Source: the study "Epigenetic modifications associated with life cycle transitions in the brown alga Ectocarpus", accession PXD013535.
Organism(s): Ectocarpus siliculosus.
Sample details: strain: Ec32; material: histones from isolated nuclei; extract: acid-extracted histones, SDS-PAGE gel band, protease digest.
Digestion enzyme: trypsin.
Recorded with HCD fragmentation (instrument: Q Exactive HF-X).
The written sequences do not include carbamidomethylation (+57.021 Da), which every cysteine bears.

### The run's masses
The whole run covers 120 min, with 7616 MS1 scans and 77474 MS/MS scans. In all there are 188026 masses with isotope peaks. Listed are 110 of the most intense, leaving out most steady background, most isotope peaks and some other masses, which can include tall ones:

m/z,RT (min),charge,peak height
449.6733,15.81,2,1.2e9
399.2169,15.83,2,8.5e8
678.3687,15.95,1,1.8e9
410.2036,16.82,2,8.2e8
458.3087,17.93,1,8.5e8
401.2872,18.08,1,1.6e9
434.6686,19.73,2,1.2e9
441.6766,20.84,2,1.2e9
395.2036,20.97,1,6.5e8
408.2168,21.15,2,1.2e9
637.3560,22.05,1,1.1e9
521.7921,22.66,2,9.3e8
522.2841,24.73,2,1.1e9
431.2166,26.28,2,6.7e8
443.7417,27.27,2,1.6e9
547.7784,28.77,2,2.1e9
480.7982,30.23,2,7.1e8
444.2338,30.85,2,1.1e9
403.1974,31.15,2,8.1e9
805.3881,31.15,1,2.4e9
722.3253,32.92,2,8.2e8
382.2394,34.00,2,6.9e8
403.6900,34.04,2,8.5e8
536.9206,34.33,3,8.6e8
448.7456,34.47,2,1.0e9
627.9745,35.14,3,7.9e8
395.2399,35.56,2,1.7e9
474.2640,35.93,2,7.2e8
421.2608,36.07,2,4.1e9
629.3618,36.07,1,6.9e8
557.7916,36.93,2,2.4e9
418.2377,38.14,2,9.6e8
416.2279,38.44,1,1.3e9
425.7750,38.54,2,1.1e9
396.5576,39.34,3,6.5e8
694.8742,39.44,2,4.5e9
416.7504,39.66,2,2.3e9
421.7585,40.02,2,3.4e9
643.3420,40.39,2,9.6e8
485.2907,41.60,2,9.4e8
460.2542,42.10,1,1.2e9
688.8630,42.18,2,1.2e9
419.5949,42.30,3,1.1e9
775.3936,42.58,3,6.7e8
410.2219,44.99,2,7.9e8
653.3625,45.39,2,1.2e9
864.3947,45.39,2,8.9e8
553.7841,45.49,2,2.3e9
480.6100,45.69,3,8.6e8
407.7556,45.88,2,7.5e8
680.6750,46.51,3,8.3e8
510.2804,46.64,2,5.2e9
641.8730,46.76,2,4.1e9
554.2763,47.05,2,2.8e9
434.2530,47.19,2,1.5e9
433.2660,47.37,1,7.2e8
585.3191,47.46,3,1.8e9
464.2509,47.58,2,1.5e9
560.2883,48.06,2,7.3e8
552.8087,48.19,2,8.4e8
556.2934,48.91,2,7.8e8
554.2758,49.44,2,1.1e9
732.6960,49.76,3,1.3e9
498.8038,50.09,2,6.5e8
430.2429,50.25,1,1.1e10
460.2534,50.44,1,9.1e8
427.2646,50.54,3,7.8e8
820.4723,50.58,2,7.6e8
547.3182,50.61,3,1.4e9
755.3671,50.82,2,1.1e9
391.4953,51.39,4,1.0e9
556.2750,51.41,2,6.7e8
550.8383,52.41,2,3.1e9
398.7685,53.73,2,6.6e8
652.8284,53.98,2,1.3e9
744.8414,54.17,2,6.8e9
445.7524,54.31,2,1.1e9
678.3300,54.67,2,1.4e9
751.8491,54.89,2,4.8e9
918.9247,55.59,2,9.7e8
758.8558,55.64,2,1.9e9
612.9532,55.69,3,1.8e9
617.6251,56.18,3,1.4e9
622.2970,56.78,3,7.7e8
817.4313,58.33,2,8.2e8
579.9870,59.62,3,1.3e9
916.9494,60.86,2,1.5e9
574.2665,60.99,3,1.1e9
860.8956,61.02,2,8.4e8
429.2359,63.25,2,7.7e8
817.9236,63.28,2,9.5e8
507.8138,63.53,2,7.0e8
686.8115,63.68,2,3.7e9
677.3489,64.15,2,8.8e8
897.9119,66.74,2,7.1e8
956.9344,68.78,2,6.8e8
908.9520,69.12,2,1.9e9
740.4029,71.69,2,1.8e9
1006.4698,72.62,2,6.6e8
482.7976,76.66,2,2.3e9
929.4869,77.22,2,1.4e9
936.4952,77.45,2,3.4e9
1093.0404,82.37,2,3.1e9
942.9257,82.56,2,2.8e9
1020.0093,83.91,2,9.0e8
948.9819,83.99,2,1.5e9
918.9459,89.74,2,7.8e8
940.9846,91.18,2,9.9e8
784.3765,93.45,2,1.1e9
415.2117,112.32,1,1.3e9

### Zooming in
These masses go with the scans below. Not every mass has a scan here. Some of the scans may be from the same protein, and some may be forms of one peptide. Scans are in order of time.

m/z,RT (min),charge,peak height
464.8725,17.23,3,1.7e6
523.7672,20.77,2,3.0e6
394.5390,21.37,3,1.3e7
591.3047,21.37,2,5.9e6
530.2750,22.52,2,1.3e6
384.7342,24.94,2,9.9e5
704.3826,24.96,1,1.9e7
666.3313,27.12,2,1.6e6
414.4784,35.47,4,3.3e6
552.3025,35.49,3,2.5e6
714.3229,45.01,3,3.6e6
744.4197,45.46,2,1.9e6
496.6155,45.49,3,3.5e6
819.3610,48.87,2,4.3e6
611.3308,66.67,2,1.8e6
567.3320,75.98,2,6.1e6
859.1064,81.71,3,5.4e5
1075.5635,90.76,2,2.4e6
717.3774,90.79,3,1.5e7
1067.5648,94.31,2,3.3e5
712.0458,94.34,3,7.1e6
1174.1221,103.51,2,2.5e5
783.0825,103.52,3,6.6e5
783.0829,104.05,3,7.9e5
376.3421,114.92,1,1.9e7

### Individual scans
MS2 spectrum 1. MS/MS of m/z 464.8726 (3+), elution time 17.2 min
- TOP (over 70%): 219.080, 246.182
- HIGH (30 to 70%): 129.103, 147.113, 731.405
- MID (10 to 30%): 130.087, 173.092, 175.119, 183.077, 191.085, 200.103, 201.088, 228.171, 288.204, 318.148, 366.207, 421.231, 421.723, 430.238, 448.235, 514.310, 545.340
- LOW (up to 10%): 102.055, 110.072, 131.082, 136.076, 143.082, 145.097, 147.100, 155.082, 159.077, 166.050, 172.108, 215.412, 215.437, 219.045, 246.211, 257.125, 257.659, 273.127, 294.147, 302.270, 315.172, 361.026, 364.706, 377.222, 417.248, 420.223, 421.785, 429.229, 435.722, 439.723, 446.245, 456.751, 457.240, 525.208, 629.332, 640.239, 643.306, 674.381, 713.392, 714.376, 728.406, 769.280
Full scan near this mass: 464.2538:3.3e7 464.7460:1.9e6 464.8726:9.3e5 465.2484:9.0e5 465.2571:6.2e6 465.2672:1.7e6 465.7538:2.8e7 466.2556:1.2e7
Shortlist: not identified

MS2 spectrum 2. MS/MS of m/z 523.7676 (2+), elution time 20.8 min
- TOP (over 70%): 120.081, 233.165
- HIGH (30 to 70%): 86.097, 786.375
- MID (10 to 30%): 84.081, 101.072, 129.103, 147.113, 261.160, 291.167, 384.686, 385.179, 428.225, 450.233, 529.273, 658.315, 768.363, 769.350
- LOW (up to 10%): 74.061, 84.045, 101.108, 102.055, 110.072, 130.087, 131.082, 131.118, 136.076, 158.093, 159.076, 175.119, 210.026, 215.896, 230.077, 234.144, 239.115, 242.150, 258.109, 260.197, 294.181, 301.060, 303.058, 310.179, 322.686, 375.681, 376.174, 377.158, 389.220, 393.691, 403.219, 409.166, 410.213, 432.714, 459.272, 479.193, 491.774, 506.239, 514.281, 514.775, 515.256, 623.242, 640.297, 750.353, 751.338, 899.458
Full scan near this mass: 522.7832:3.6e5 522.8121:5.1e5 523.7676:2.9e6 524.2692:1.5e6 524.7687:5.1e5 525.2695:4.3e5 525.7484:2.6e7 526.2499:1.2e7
Shortlist:
1. FLQETHGSK: 99%
Source protein: Amine oxidase (PDS, D8LPN3)
Ions assigned: 147.113 [y1], 234.144 [y2], 291.167 [y3], 428.225 [y4], 529.273 [y5], 658.315 [y6], 786.375 [y7], 393.691 [y7^2+], 899.458 [y8], 450.233 [y8^2+], 261.160 [b2], 389.220 [b3], 129.103 [y1-H2O], 130.087 [y1-NH3], 410.213 [y4-H2O], 768.363 [y7-H2O], 769.350 [y7-NH3], 384.686 [y7-H2O^2+], 385.179 [y7-NH3^2+], 233.165 [a2], 515.256 [precursor-NH3^2+], 239.115 [int. TH], 242.150 [int. LQ], 258.109 [int. QE], 74.061 [imm(T)], 84.045 [imm(E-H2O)], 84.081 [imm(K-NH3)], 86.097 [imm(L/I)], 101.072 [imm(Q)], 101.108 [imm(K)], 102.055 [imm(E)], 110.072 [imm(H)], 120.081 [imm(F)]

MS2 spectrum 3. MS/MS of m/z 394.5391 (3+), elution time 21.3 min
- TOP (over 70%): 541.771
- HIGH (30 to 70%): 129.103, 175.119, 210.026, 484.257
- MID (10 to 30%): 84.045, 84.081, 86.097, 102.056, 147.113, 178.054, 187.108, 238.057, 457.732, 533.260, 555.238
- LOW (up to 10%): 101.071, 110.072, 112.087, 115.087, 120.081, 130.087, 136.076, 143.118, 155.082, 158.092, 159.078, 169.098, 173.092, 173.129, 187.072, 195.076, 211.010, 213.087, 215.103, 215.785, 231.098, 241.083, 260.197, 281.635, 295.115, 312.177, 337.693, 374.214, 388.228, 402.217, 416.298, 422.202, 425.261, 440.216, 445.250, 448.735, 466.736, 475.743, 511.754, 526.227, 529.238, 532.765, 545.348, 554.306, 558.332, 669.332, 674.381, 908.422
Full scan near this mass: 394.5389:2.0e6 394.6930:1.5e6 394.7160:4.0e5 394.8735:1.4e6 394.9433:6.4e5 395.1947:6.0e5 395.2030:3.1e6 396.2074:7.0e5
Shortlist:
1. VDAARDELHR: 99%
Source protein: ADP-ribosylation factor (Arf1, D7FGX4)
Ions assigned: 175.119 [y1], 312.177 [y2], 425.261 [y3], 554.306 [y4], 669.332 [y5], 448.735 [y7^2+], 484.257 [y8^2+], 541.771 [y9^2+], 215.103 [b2], 158.092 [y1-NH3], 475.743 [y8-NH3^2+], 532.765 [y9-H2O^2+], 533.260 [y9-NH3^2+], 187.108 [a2], 159.078 [int. DA-CO], 187.072 [int. DA], 84.045 [imm(E-H2O)], 86.097 [imm(L/I)], 102.056 [imm(E)], 110.072 [imm(H)], 112.087 [imm(R-NH3)]

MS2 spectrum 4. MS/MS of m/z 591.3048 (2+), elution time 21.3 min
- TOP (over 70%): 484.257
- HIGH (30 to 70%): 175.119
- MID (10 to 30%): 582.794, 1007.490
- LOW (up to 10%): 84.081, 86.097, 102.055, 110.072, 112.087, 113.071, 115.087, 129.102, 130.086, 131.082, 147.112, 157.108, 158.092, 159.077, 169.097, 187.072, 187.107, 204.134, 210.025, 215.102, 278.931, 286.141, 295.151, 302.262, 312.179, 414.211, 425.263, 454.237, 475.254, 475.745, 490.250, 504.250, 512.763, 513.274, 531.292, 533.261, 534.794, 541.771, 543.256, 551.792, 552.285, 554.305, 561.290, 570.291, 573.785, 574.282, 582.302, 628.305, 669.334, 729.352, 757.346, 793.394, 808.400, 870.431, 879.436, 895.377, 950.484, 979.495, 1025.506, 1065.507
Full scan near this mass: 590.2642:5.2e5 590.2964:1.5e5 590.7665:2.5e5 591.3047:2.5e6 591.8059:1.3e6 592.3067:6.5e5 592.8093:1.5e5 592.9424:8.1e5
Same neutral mass as scan 3, at another charge and at about the same time. Shared peaks include scan 3's b2, y1, y2, y3, y4, y5, y8^2+ and y9^2+.
Shortlist:
1. VDAARDELHR: 99%
Source protein: ADP-ribosylation factor (Arf1, D7FGX4)
Ions assigned: 175.119 [y1], 312.179 [y2], 425.263 [y3], 554.305 [y4], 669.334 [y5], 484.257 [y8^2+], 541.771 [y9^2+], 215.102 [b2], 286.141 [b3], 513.274 [b5], 628.305 [b6], 757.346 [b7], 870.431 [b8], 1007.490 [b9], 504.250 [b9^2+], 157.108 [y1-H2O], 158.092 [y1-NH3], 295.151 [y2-NH3], 808.400 [y6-NH3], 879.436 [y7-NH3], 950.484 [y8-NH3], 475.254 [y8-H2O^2+], 475.745 [y8-NH3^2+], 1065.507 [y9-NH3], 533.261 [y9-NH3^2+], 187.107 [a2], 729.352 [a7], 979.495 [a9], 582.302 [precursor-H2O^2+], 582.794 [precursor-NH3^2+], 159.077 [int. DA-CO], 187.072 [int. DA], 414.211 [int. DAAR], 86.097 [imm(L/I)], 102.055 [imm(E)], 110.072 [imm(H)], 112.087 [imm(R-NH3)]

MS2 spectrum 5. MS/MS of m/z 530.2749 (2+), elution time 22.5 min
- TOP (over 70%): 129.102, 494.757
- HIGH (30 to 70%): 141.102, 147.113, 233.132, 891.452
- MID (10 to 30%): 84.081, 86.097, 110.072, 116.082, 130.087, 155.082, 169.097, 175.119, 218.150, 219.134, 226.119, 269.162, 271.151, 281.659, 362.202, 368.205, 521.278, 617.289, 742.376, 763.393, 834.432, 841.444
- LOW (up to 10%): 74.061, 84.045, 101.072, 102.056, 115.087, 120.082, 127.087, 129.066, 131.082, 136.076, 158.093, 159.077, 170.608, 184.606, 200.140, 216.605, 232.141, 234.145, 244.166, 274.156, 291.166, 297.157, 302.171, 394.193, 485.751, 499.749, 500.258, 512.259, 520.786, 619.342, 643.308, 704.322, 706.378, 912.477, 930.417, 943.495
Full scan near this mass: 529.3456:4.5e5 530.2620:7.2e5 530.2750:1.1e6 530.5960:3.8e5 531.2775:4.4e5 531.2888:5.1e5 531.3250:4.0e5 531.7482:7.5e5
Shortlist:
1. APGAGSSGIAGSK: 99%
Source protein: DNA topoisomerase 1 (Esi_0393_0013, D7G042)
Ions assigned: 147.113 [y1], 234.145 [y2], 291.166 [y3], 362.202 [y4], 619.342 [y7], 706.378 [y8], 763.393 [y9], 834.432 [y10], 891.452 [y11], 494.757 [y12^2+], 169.097 [b2], 226.119 [b3], 297.157 [b4], 129.102 [y1-H2O], 130.087 [y1-NH3], 485.751 [y12-H2O^2+], 141.102 [a2], 269.162 [a4], 101.072 [int. GA-CO], 127.087 [int. PG-CO], 129.066 [int. GA], 155.082 [int. PG], 84.081 [imm(K-NH3)], 86.097 [imm(L/I)]

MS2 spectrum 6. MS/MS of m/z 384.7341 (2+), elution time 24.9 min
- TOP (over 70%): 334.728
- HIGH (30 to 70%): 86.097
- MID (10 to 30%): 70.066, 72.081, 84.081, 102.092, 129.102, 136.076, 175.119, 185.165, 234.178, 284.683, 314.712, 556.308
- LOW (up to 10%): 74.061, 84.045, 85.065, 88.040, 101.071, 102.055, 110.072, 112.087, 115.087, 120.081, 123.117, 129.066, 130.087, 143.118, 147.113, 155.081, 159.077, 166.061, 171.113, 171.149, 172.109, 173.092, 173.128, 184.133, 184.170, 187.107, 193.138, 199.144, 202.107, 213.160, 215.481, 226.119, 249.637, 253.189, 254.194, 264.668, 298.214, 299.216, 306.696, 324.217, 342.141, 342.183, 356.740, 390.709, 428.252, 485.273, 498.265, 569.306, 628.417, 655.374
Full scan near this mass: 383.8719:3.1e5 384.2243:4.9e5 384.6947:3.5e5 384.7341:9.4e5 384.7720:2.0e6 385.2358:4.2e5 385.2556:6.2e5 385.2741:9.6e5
Shortlist:
1. IVASGPPK: 60%
2. IVAGPPSK: 20%
Different peptides fit this precursor.
Ions assigned (best match): 147.113 [y1], 485.273 [y5], 556.308 [y6], 655.374 [y7], 213.160 [b2], 428.252 [b5], 129.102 [y1-H2O], 130.087 [y1-NH3], 185.165 [a2], 70.066 [imm(P)], 72.081 [imm(V)], 84.081 [imm(K-NH3)], 86.097 [imm(L/I)]

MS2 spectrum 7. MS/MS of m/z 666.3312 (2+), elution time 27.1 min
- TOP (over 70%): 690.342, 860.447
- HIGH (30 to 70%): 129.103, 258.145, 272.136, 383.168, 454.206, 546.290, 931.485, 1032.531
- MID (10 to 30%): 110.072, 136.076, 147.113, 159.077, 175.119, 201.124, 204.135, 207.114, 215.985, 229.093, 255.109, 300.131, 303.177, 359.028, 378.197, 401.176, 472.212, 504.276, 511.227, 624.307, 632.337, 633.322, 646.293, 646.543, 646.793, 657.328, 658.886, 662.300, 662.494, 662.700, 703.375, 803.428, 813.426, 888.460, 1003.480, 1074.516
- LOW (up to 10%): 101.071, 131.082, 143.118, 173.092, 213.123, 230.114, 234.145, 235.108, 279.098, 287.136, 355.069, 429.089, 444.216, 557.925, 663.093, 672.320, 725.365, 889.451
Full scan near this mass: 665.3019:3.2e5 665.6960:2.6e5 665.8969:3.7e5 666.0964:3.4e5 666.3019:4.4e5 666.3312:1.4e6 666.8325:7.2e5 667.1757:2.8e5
Shortlist:
1. GGGGATAGLGSPAGSSK: 99%
Source protein: DNA topoisomerase 1 (Esi_0393_0013, D7G042)
Ions assigned: 147.113 [y1], 234.145 [y2], 378.197 [y4], 546.290 [y6], 633.322 [y7], 690.342 [y8], 803.428 [y9], 860.447 [y10], 931.485 [y11], 1032.531 [y12], 229.093 [b4], 300.131 [b5], 401.176 [b6], 472.212 [b7], 129.103 [y1-H2O], 383.168 [b6-H2O], 454.206 [b7-H2O], 511.227 [b8-H2O], 624.307 [b9-H2O], 272.136 [a5], 657.328 [precursor-H2O^2+], 173.092 [int. AT], 230.114 [int. GAT], 258.145 [int. LGS], 287.136 [int. GGAT]

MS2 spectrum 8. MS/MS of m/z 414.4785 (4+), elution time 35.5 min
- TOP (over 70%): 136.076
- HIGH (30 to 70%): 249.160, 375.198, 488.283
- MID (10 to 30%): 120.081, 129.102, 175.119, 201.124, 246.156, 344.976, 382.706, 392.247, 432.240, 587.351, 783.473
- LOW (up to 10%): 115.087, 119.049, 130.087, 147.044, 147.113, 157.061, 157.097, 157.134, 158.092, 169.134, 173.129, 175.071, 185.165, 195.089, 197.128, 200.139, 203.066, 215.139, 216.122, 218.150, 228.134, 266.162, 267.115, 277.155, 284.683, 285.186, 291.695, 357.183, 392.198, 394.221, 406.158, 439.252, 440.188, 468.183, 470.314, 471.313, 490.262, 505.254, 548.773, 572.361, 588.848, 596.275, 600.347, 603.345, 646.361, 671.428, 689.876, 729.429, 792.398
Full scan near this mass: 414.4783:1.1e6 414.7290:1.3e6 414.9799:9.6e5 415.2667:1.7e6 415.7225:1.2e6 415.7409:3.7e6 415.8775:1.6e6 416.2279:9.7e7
Shortlist:
1. YLSDAGHKPVVLEAR: 99%
Source protein: Amine oxidase (PDS, D8LPN3)
Ions assigned: 175.119 [y1], 246.156 [y2], 375.198 [y3], 488.283 [y4], 587.351 [y5], 783.473 [y7], 588.848 [y11^2+], 646.361 [y12^2+], 689.876 [y13^2+], 277.155 [b2], 158.092 [y1-NH3], 249.160 [a2], 169.134 [int. PV-CO], 173.129 [int. LS-CO], 175.071 [int. SD-CO], 195.089 [int. GH], 197.128 [int. PV], 201.124 [int. LS], 203.066 [int. SD], 266.162 [int. HK], 394.221 [int. AGHK], 136.076 [imm(Y)]

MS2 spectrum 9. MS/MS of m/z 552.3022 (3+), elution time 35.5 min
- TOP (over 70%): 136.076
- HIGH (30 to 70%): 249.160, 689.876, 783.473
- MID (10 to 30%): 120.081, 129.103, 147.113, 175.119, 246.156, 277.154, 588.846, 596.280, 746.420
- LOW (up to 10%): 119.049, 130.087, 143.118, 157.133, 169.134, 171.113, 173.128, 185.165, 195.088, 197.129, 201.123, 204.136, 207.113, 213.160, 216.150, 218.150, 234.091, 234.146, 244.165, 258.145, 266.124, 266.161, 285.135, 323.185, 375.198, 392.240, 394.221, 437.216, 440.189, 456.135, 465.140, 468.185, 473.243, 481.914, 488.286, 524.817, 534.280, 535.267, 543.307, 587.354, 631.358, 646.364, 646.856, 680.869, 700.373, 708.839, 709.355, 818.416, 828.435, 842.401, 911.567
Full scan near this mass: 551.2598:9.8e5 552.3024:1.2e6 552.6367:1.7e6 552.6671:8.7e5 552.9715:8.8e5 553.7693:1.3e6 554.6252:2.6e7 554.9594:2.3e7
Same neutral mass as scan 8, in a different charge state and at about the same time. The peaks in common include scan 8's y2, y3, y4, y5, y7, y11^2+, y12^2+ and y13^2+.
Shortlist:
1. YLSDAGHKPVVLEAR: 99%
Source protein: Amine oxidase (PDS, D8LPN3)
Ions assigned: 175.119 [y1], 246.156 [y2], 375.198 [y3], 488.286 [y4], 587.354 [y5], 783.473 [y7], 392.240 [y7^2+], 911.567 [y8], 524.817 [y9^2+], 588.846 [y11^2+], 646.364 [y12^2+], 689.876 [y13^2+], 746.420 [y14^2+], 277.154 [b2], 680.869 [y13-H2O^2+], 249.160 [a2], 169.134 [int. PV-CO], 173.128 [int. LS-CO], 185.165 [int. VL-CO], 195.088 [int. GH], 197.129 [int. PV], 201.123 [int. LS], 213.160 [int. VL], 266.124 [int. AGH], 266.161 [int. HK], 323.185 [int. GHK], 394.221 [int. AGHK], 136.076 [imm(Y)]

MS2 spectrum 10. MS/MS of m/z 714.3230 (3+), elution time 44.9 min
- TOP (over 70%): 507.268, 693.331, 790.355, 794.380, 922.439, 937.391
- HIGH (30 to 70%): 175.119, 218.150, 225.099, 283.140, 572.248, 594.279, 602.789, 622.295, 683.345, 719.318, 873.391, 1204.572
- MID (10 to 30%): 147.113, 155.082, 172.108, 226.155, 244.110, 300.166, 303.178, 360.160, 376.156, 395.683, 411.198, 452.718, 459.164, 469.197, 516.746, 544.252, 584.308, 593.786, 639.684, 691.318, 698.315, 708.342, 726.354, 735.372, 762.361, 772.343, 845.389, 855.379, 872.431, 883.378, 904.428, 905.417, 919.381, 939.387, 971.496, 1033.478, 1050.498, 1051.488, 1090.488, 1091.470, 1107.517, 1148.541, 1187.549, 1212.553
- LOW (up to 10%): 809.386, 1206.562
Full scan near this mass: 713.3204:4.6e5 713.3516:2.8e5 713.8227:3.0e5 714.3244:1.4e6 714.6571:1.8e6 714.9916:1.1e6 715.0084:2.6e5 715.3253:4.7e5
Shortlist:
1. SHSM[+15.9949]IFAM[+15.9949]PGQQTADGFQR: 99%
Source protein: Amine oxidase (PDS, D8LPN3)
Ions assigned: 175.119 [y1], 303.178 [y2], 507.268 [y4], 622.295 [y5], 693.331 [y6], 794.380 [y7], 922.439 [y8], 1050.498 [y9], 1107.517 [y10], 1204.572 [y11], 602.789 [y11^2+], 225.099 [b2], 459.164 [b4], 572.248 [b5], 719.318 [b6], 360.160 [b6^2+], 790.355 [b7], 395.683 [b7^2+], 937.391 [b8], 469.197 [b8^2+], 1091.470 [b10], 904.428 [y8-H2O], 905.417 [y8-NH3], 452.718 [y8-H2O^2+], 1033.478 [y9-NH3], 516.746 [y9-H2O^2+], 1090.488 [y10-NH3], 1187.549 [y11-NH3], 593.786 [y11-H2O^2+], 594.279 [y11-NH3^2+], 726.354 [b7-CH4SO], 772.343 [b7-H2O], 873.391 [b8-CH4SO], 919.381 [b8-H2O], 544.252 [a5], 762.361 [a7], 155.082 [int. PG], 283.140 [int. PGQ], 411.198 [int. PGQQ]

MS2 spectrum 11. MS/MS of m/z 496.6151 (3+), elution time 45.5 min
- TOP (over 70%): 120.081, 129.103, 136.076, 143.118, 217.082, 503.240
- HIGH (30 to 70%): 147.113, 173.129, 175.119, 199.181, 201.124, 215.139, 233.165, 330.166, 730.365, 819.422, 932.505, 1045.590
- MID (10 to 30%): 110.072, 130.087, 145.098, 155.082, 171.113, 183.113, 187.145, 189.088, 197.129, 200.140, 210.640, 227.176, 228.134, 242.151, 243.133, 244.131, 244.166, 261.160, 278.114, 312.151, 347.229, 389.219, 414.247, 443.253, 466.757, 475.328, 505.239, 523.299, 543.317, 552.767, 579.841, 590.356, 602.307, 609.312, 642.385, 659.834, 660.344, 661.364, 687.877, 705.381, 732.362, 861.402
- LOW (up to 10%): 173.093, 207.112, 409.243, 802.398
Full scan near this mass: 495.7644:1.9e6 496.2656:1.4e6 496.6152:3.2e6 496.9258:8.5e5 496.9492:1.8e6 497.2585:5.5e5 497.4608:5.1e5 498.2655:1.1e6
Shortlist:
1. ISEILLNDDKTVK: 99%
Source protein: Amine oxidase (PDS, D8LPN3)
Ions assigned: 147.113 [y1], 347.229 [y3], 475.328 [y4], 590.356 [y5], 705.381 [y6], 819.422 [y7], 932.505 [y8], 466.757 [y8^2+], 1045.590 [y9], 523.299 [y9^2+], 579.841 [y10^2+], 687.877 [y12^2+], 201.124 [b2], 330.166 [b3], 443.253 [b4], 129.103 [y1-H2O], 130.087 [y1-NH3], 802.398 [y7-NH3], 183.113 [b2-H2O], 173.129 [a2]

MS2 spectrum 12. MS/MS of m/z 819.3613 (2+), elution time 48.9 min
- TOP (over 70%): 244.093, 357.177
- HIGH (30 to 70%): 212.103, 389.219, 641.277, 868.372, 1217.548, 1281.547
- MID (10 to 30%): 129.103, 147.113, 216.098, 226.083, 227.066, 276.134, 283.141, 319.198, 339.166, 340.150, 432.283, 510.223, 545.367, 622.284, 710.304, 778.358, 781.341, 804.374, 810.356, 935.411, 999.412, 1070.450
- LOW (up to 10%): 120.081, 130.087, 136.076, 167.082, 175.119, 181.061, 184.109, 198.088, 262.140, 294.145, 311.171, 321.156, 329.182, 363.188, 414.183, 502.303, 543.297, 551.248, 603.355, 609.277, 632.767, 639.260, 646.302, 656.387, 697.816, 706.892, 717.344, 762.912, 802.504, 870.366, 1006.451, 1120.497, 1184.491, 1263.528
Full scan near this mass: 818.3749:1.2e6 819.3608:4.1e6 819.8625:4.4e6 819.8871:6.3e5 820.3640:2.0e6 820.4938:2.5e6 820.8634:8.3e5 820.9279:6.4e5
Shortlist:
1. QDLPNAMSAAEM[+15.9949]TDK: 99%
Source protein: ADP-ribosylation factor (Arf1, D7FGX4)
Ions assigned: 147.113 [y1], 262.140 [y2], 363.188 [y3], 510.223 [y4], 639.260 [y5], 710.304 [y6], 781.341 [y7], 868.372 [y8], 999.412 [y9], 1070.450 [y10], 1184.491 [y11], 1281.547 [y12], 641.277 [y12^2+], 697.816 [y13^2+], 244.093 [b2], 357.177 [b3], 129.103 [y1-H2O], 130.087 [y1-NH3], 646.302 [y6-CH4SO], 717.344 [y7-CH4SO], 804.374 [y8-CH4SO], 935.411 [y9-CH4SO], 1006.451 [y10-CH4SO], 1120.497 [y11-CH4SO], 1217.548 [y12-CH4SO], 1263.528 [y12-H2O], 609.277 [y12-CH4SO^2+], 632.767 [y12-NH3^2+], 226.083 [b2-H2O], 227.066 [b2-NH3], 339.166 [b3-H2O], 340.150 [b3-NH3], 551.248 [b5-NH3], 622.284 [b6-NH3], 216.098 [a2], 329.182 [a3], 810.356 [precursor-H2O^2+], 184.109 [int. PN-CO], 212.103 [int. PN], 283.141 [int. PNA], 414.183 [int. PNAM]

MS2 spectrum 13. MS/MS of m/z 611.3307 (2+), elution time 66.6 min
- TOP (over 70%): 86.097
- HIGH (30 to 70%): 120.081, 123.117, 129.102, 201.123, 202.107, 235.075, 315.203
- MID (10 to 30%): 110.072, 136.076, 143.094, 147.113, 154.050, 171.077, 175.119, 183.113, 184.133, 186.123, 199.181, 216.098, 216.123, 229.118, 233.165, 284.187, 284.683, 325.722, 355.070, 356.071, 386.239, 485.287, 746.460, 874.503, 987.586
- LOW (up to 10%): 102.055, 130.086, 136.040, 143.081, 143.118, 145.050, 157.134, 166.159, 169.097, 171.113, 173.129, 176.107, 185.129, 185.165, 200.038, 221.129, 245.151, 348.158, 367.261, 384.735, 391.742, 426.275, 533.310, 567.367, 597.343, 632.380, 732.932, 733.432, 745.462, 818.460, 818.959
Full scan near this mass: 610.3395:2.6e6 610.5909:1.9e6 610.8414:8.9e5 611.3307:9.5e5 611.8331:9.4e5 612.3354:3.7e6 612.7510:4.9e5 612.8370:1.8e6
Shortlist:
1. SM[+15.9949]LELVFAPAK: 99%
Source protein: Amine oxidase (PDS, D8LPN3)
Ions assigned: 147.113 [y1], 315.203 [y3], 386.239 [y4], 533.310 [y5], 632.380 [y6], 745.462 [y7], 874.503 [y8], 987.586 [y9], 235.075 [b2], 348.158 [b3], 129.102 [y1-H2O], 130.086 [y1-NH3], 201.123 [y2-NH3], 485.287 [y9-H2O^2+], 171.077 [b2-CH4SO], 86.097 [imm(L/I)], 102.055 [imm(E)], 120.081 [imm(F)]

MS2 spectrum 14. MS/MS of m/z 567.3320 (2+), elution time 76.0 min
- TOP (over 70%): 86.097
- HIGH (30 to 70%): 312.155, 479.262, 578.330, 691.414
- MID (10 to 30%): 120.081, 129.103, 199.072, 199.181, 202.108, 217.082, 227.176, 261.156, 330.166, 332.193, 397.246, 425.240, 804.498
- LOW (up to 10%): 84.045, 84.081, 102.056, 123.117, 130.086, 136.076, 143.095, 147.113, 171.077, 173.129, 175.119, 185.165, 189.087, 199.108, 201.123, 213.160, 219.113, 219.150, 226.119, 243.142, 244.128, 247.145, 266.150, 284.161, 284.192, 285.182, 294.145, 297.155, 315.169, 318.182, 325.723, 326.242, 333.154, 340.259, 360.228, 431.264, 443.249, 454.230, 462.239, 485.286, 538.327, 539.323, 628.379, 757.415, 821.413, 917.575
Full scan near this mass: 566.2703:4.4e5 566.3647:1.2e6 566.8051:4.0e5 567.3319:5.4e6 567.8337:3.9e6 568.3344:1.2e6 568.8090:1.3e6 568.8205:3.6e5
Shortlist:
1. ESILLVFANK: 99%
Source protein: ADP-ribosylation factor (Arf1, D7FGX4)
Ions assigned: 147.113 [y1], 261.156 [y2], 332.193 [y3], 479.262 [y4], 578.330 [y5], 691.414 [y6], 804.498 [y7], 917.575 [y8], 217.082 [b2], 330.166 [b3], 443.249 [b4], 129.103 [y1-H2O], 130.086 [y1-NH3], 244.128 [y2-NH3], 315.169 [y3-NH3], 462.239 [y4-NH3], 199.072 [b2-H2O], 312.155 [b3-H2O], 425.240 [b4-H2O], 538.327 [b5-H2O], 102.056 [a1], 189.087 [a2], 173.129 [int. SI-CO], 185.165 [int. LV-CO], 199.181 [int. IL-CO], 201.123 [int. SI], 213.160 [int. LV], 219.113 [int. FA], 219.150 [int. VF-CO], 227.176 [int. IL], 247.145 [int. VF], 318.182 [int. VFA], 326.242 [int. LLV], 333.154 [int. FAN], 340.259 [int. ILL], 360.228 [int. LVF], 431.264 [int. LVFA], 84.045 [imm(E-H2O)], 84.081 [imm(K-NH3)], 86.097 [imm(L/I)], 120.081 [imm(F)]

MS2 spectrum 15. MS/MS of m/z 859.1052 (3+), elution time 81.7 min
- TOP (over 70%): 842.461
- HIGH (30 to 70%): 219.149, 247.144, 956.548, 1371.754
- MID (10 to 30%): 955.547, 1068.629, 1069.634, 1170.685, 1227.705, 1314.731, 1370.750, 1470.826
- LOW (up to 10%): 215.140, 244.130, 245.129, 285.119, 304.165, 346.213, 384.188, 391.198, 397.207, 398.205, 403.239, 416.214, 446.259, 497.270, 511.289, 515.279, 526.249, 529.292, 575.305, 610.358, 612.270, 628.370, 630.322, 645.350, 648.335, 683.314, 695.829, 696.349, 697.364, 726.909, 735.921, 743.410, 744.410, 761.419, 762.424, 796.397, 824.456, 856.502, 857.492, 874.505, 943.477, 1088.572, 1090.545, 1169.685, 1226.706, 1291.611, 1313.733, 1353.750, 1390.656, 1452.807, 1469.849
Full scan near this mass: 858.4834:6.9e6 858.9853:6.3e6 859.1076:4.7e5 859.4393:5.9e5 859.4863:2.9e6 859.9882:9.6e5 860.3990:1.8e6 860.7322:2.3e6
Shortlist:
1. ELYRPVQTTPVSNFFLAGCFTK: 90%
Source protein: Amine oxidase (PDS, D8LPN3)
Ions assigned: 612.270 [y5], 683.314 [y6], 796.397 [y7], 943.477 [y8], 1090.545 [y9], 1291.611 [y11], 1390.656 [y12], 1088.572 [b9], 215.140 [a2]
Probable second peptide in the scan: FVVGSGTIIPGLEEGIK, 2+, precursor 858.48. Ions: 247.144 [b2], 346.213 [b3], 446.259 [y4], 575.305 [y5], 648.335 [b7], 761.419 [b8], 842.461 [y8], 874.505 [b9], 955.547 [y9], 1068.629 [y10], 1313.733 [y13], 1370.750 [y14]

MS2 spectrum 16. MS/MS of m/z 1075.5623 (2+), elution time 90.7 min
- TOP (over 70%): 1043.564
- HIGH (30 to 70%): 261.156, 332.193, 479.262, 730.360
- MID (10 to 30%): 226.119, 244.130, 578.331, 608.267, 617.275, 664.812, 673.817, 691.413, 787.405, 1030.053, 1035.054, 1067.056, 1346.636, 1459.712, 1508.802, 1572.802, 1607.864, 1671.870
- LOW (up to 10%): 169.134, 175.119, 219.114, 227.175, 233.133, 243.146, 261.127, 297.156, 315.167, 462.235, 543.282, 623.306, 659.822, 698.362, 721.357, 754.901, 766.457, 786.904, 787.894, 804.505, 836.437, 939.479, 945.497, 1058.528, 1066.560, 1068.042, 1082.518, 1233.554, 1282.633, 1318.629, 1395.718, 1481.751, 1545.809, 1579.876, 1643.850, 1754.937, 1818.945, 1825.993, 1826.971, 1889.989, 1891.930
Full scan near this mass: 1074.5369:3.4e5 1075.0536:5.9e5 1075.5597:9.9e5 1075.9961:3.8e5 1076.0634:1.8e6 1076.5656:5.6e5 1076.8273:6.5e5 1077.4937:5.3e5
Compared with scan 14, the neutral mass is about 1016.46 Da heavier. Shared peaks include scan 14's y2, y3, y4, y5, y6 and y7. Shifted by that mass: scan 14's b2 to 1233.554 (b10 here), b3 to 1346.636 (b11 here), b4 to 1459.712 (b12 here).
Shortlist:
1. M[+15.9949]LNEDELRESILLVFANK: 99%
Source protein: ADP-ribosylation factor (Arf1, D7FGX4)
Ions assigned: 261.156 [y2], 332.193 [y3], 479.262 [y4], 578.331 [y5], 691.413 [y6], 804.505 [y7], 766.457 [y13^2+], 261.127 [b2], 1233.554 [b10], 617.275 [b10^2+], 1346.636 [b11], 673.817 [b11^2+], 1459.712 [b12], 730.360 [b12^2+], 1572.802 [b13], 786.904 [b13^2+], 1671.870 [b14], 836.437 [b14^2+], 1818.945 [b15], 1889.989 [b16], 945.497 [b16^2+], 243.146 [y2-H2O], 244.130 [y2-NH3], 315.167 [y3-NH3], 462.235 [y4-NH3], 1082.518 [b9-CH4SO], 608.267 [b10-H2O^2+], 1282.633 [b11-CH4SO], 664.812 [b11-H2O^2+], 1395.718 [b12-CH4SO], 721.357 [b12-H2O^2+], 1508.802 [b13-CH4SO], 1607.864 [b14-CH4SO], 1754.937 [b15-CH4SO], 233.133 [a2], 1318.629 [a11], 1043.564 [precursor-CH4SO^2+], 1066.560 [precursor-H2O^2+], 1067.056 [precursor-NH3^2+], 219.114 [int. FA], 227.175 [int. IL], 787.405 [b13^2+ isotope]

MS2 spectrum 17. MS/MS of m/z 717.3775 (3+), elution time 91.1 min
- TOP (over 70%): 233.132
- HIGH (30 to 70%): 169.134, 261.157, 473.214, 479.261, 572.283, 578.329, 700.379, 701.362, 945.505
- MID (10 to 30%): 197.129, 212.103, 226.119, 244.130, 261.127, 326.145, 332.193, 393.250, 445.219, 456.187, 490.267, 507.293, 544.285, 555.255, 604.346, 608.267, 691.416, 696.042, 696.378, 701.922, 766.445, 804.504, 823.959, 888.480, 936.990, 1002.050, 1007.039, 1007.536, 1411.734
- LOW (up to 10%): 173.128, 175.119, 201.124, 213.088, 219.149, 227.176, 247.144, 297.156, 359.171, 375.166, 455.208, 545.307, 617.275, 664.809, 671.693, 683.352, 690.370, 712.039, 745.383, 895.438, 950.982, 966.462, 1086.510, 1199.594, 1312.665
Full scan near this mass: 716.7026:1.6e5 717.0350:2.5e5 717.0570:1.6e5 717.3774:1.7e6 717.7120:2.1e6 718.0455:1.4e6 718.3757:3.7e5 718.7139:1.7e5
Same neutral mass as scan 16, at another charge and at about the same time. The peaks in common include scan 16's b10^2+, y2, y3, y4, y5, y6, y7 and y13^2+.
Shortlist:
1. M[+15.9949]LNEDELRESILLVFANK: 99%
Source protein: ADP-ribosylation factor (Arf1, D7FGX4)
Ions assigned: 261.157 [y2], 332.193 [y3], 479.261 [y4], 578.329 [y5], 691.416 [y6], 804.504 [y7], 701.922 [y12^2+], 766.445 [y13^2+], 823.959 [y14^2+], 888.480 [y15^2+], 1002.050 [y17^2+], 261.127 [b2], 375.166 [b3], 617.275 [b10^2+], 244.130 [y2-NH3], 197.129 [b2-CH4SO], 608.267 [b10-H2O^2+], 664.809 [b11-H2O^2+], 233.132 [a2], 696.042 [precursor-CH4SO^3+], 173.128 [int. SI-CO], 201.124 [int. SI], 219.149 [int. VF-CO], 227.176 [int. IL], 247.144 [int. VF], 696.378 [precursor-CH4SO^3+ isotope]

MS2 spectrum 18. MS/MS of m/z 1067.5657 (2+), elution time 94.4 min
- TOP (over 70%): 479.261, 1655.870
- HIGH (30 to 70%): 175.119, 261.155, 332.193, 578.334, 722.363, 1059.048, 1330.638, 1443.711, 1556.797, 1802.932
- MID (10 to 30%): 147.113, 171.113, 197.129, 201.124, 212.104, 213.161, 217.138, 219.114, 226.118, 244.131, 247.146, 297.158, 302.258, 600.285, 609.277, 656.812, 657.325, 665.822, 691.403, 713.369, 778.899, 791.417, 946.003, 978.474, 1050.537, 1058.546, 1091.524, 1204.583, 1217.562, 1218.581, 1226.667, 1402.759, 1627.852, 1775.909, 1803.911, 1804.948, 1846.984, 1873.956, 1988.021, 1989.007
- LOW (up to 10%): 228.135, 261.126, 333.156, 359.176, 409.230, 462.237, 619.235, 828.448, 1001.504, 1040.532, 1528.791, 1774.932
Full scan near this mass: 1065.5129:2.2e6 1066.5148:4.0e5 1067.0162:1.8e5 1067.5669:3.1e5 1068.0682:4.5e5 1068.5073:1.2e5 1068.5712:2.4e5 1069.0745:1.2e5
Relative to scan 16, this peptide measures about 15.99 Da lighter. Recurring here: that scan's y2, y3, y4, y5 and y6. Moved by the same mass, divided by the ion's charge: that scan's b10 to 1217.562, b10^2+ to 609.277, b11 to 1330.638, b11^2+ to 665.822, b12 to 1443.711.
Shortlist:
1. MLNEDELRESILLVFANK: 99%
Source protein: ADP-ribosylation factor (Arf1, D7FGX4)
Ions assigned: 147.113 [y1], 261.155 [y2], 332.193 [y3], 479.261 [y4], 578.334 [y5], 691.403 [y6], 359.176 [b3], 1217.562 [b10], 609.277 [b10^2+], 1330.638 [b11], 665.822 [b11^2+], 1443.711 [b12], 722.363 [b12^2+], 1556.797 [b13], 778.899 [b13^2+], 1655.870 [b14], 828.448 [b14^2+], 1802.932 [b15], 1873.956 [b16], 1988.021 [b17], 244.131 [y2-NH3], 462.237 [y4-NH3], 656.812 [b11-H2O^2+], 713.369 [b12-H2O^2+], 217.138 [a2], 1774.932 [a15], 1058.546 [precursor-H2O^2+], 1059.048 [precursor-NH3^2+], 201.124 [int. SI], 213.161 [int. LV], 219.114 [int. FA], 228.135 [int. LN], 247.146 [int. VF], 333.156 [int. FAN]

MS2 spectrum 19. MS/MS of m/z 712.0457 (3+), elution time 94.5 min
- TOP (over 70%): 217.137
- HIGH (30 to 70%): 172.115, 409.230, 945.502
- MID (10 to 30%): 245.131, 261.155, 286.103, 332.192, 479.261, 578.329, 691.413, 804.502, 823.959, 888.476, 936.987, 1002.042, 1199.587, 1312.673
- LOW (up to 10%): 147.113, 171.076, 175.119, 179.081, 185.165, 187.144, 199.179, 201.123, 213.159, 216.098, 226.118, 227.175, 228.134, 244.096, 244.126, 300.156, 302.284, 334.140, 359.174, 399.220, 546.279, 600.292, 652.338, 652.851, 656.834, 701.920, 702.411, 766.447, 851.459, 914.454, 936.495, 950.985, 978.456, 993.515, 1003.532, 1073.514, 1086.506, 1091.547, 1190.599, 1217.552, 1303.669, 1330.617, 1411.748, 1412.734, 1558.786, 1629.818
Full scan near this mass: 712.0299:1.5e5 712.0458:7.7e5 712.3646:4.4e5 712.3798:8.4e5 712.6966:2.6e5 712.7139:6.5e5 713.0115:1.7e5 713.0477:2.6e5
The same neutral mass as scan 18, at another charge and at about the same time. Recurring here: that scan's b10, b11, y1, y2, y3, y4, y5 and y6.
Shortlist:
1. MLNEDELRESILLVFANK: 99%
Source protein: ADP-ribosylation factor (Arf1, D7FGX4)
Ions assigned: 147.113 [y1], 261.155 [y2], 332.192 [y3], 479.261 [y4], 578.329 [y5], 691.413 [y6], 804.502 [y7], 701.920 [y12^2+], 766.447 [y13^2+], 823.959 [y14^2+], 888.476 [y15^2+], 945.502 [y16^2+], 1002.042 [y17^2+], 245.131 [b2], 359.174 [b3], 1217.552 [b10], 1330.617 [b11], 244.126 [y2-NH3], 936.495 [y16-H2O^2+], 936.987 [y16-NH3^2+], 217.137 [a2], 185.165 [int. LV-CO], 199.179 [int. IL-CO], 201.123 [int. SI], 213.159 [int. LV], 227.175 [int. IL], 228.134 [int. LN]

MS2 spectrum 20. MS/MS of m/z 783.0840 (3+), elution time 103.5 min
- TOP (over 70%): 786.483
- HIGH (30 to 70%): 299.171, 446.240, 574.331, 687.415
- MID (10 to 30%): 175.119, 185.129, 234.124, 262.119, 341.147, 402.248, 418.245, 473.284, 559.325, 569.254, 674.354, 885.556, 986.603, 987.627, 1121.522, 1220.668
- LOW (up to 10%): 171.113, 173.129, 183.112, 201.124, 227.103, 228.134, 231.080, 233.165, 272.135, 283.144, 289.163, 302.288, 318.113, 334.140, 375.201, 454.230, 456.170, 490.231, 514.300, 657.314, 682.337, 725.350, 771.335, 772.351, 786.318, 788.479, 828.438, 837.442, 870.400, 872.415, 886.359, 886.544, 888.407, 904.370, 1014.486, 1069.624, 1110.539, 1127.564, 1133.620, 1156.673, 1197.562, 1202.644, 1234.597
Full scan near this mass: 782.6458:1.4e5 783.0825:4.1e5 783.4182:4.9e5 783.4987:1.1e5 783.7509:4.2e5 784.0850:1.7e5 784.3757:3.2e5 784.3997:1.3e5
Shortlist:
1. ALNFIDPENLSM[+15.9949]TVVLTALNR: 99%
Source protein: Amine oxidase (PDS, D8LPN3)
Ions assigned: 175.119 [y1], 289.163 [y2], 402.248 [y3], 473.284 [y4], 574.331 [y5], 687.415 [y6], 786.483 [y7], 885.556 [y8], 986.603 [y9], 1220.668 [y11], 837.442 [y15^2+], 185.129 [b2], 299.171 [b3], 446.240 [b4], 559.325 [b5], 674.354 [b6], 1014.486 [b9], 1127.564 [b10], 272.135 [y2-NH3], 1156.673 [y11-CH4SO], 1202.644 [y11-H2O], 828.438 [y15-H2O^2+], 1110.539 [b10-NH3], 418.245 [a4], 173.129 [int. LS-CO], 183.112 [int. LS-H2O], 201.124 [int. LS], 227.103 [int. PE], 228.134 [int. LN], 234.124 [int. NF-CO], 262.119 [int. NF], 341.147 [int. PEN], 375.201 [int. LNF], 454.230 [int. PENL], 456.170 [int. DPEN], 490.231 [int. NFID]

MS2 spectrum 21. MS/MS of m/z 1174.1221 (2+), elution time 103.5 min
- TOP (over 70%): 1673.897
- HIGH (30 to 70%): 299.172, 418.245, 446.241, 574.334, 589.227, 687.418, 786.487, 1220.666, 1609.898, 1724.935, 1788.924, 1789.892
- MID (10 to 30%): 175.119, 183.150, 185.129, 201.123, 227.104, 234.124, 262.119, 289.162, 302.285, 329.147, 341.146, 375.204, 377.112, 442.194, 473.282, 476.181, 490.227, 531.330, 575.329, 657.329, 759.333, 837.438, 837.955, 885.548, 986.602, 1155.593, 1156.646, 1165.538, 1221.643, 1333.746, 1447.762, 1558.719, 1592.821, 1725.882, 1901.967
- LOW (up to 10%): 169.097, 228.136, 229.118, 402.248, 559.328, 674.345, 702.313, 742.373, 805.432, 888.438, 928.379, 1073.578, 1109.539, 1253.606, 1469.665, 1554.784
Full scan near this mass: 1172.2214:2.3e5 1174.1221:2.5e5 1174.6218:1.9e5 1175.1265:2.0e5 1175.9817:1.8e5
The same neutral mass as scan 20, in a different charge state and at about the same time. Recurring here: scan 20's y4, y5, y6, y7, y8, y9, y11 and y15^2+.
Shortlist:
1. ALNFIDPENLSM[+15.9949]TVVLTALNR: 99%
Source protein: Amine oxidase (PDS, D8LPN3)
Ions assigned: 175.119 [y1], 289.162 [y2], 402.248 [y3], 473.282 [y4], 574.334 [y5], 687.418 [y6], 786.487 [y7], 885.548 [y8], 986.602 [y9], 1220.666 [y11], 1333.746 [y12], 1673.897 [y15], 837.438 [y15^2+], 1788.924 [y16], 185.129 [b2], 299.172 [b3], 446.241 [b4], 559.328 [b5], 674.345 [b6], 1609.898 [y15-CH4SO], 657.329 [b6-NH3], 418.245 [a4], 531.330 [a5], 201.123 [int. LS], 227.104 [int. PE], 228.136 [int. LN], 229.118 [int. ID], 234.124 [int. NF-CO], 262.119 [int. NF], 341.146 [int. PEN], 375.204 [int. LNF], 490.227 [int. NFID]

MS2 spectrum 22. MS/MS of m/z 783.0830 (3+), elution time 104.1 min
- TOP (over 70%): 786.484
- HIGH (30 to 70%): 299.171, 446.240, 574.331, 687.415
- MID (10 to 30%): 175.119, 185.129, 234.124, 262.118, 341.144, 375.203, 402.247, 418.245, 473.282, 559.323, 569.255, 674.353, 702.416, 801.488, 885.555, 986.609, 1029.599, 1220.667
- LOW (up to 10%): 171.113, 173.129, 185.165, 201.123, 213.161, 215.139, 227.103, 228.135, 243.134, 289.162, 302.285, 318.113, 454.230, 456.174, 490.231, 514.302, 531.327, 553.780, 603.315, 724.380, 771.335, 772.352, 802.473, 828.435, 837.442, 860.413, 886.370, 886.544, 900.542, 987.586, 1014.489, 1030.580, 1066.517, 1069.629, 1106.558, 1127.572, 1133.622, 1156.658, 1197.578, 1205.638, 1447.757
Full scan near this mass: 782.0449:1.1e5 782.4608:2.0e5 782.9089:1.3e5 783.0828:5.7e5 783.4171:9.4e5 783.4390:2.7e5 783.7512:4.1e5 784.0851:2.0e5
Same neutral mass as scan 21, in a different charge state. The peaks in common include that scan's y3, y4, y5, y6, y7, y8, y11 and y15^2+.
Shortlist:
1. ALNFIDPENLSM[+15.9949]TVVLTALNR: 99%
Source protein: Amine oxidase (PDS, D8LPN3)
Ions assigned: 175.119 [y1], 289.162 [y2], 402.247 [y3], 473.282 [y4], 574.331 [y5], 687.415 [y6], 786.484 [y7], 885.555 [y8], 1220.667 [y11], 837.442 [y15^2+], 185.129 [b2], 299.171 [b3], 446.240 [b4], 559.323 [b5], 674.353 [b6], 1014.489 [b9], 1127.572 [b10], 1069.629 [y10-CH4SO], 1197.578 [b11-NH3], 418.245 [a4], 531.327 [a5], 173.129 [int. LS-CO], 185.165 [int. VL-CO], 201.123 [int. LS], 213.161 [int. VL], 215.139 [int. LT], 227.103 [int. PE], 228.135 [int. LN], 234.124 [int. NF-CO], 262.118 [int. NF], 341.144 [int. PEN], 375.203 [int. LNF], 454.230 [int. PENL], 456.174 [int. DPEN], 490.231 [int. NFID]

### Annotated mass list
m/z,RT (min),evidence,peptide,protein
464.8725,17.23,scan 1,not assigned,-
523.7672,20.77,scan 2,FLQETHGSK,PDS
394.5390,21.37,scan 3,VDAARDELHR,Arf1
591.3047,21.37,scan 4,VDAARDELHR,Arf1
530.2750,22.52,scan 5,APGAGSSGIAGSK,DNA topoisomerase 1 (D7G042)
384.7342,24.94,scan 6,IVASGPPK (uncertain),-
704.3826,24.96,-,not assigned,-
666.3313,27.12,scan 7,GGGGATAGLGSPAGSSK,DNA topoisomerase 1 (D7G042)
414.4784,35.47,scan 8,YLSDAGHKPVVLEAR,PDS
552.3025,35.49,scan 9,YLSDAGHKPVVLEAR,PDS
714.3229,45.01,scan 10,SHSM[+15.9949]IFAM[+15.9949]PGQQTADGFQR,PDS
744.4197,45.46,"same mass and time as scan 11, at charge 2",ISEILLNDDKTVK,PDS
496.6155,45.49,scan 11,ISEILLNDDKTVK,PDS
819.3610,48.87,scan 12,QDLPNAMSAAEM[+15.9949]TDK,Arf1
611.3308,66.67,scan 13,SM[+15.9949]LELVFAPAK,PDS
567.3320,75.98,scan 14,ESILLVFANK,Arf1
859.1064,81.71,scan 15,ELYRPVQTTPVSNFFLAGCFTK,PDS
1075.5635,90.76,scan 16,M[+15.9949]LNEDELRESILLVFANK,Arf1
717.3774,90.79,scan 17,M[+15.9949]LNEDELRESILLVFANK,Arf1
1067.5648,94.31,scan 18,MLNEDELRESILLVFANK,Arf1
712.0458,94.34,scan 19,MLNEDELRESILLVFANK,Arf1
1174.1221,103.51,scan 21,ALNFIDPENLSM[+15.9949]TVVLTALNR,PDS
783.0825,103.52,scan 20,ALNFIDPENLSM[+15.9949]TVVLTALNR,PDS
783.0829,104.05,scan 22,ALNFIDPENLSM[+15.9949]TVVLTALNR,PDS
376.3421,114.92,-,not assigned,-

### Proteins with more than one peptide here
- Scans 2, 8, 9, 10, 11, 13, 15, 20, 21 and 22: 7 peptides of Amine oxidase (PDS, D8LPN3). These scans cover residues 114-128, 177-195, 277-306, 339-351, 444-454 and 509-530 of its 571 residues.
- Scans 3, 4, 12, 14, 16, 17, 18 and 19: 4 peptides of ADP-ribosylation factor (Arf1, D7FGX4). These scans cover residues 100-142 of its 181 residues.
- Scans 5 and 7: 2 peptides of DNA topoisomerase 1 (Esi_0393_0013, D7G042). These scans cover residues 146-162 and 190-202 of its 1123 residues.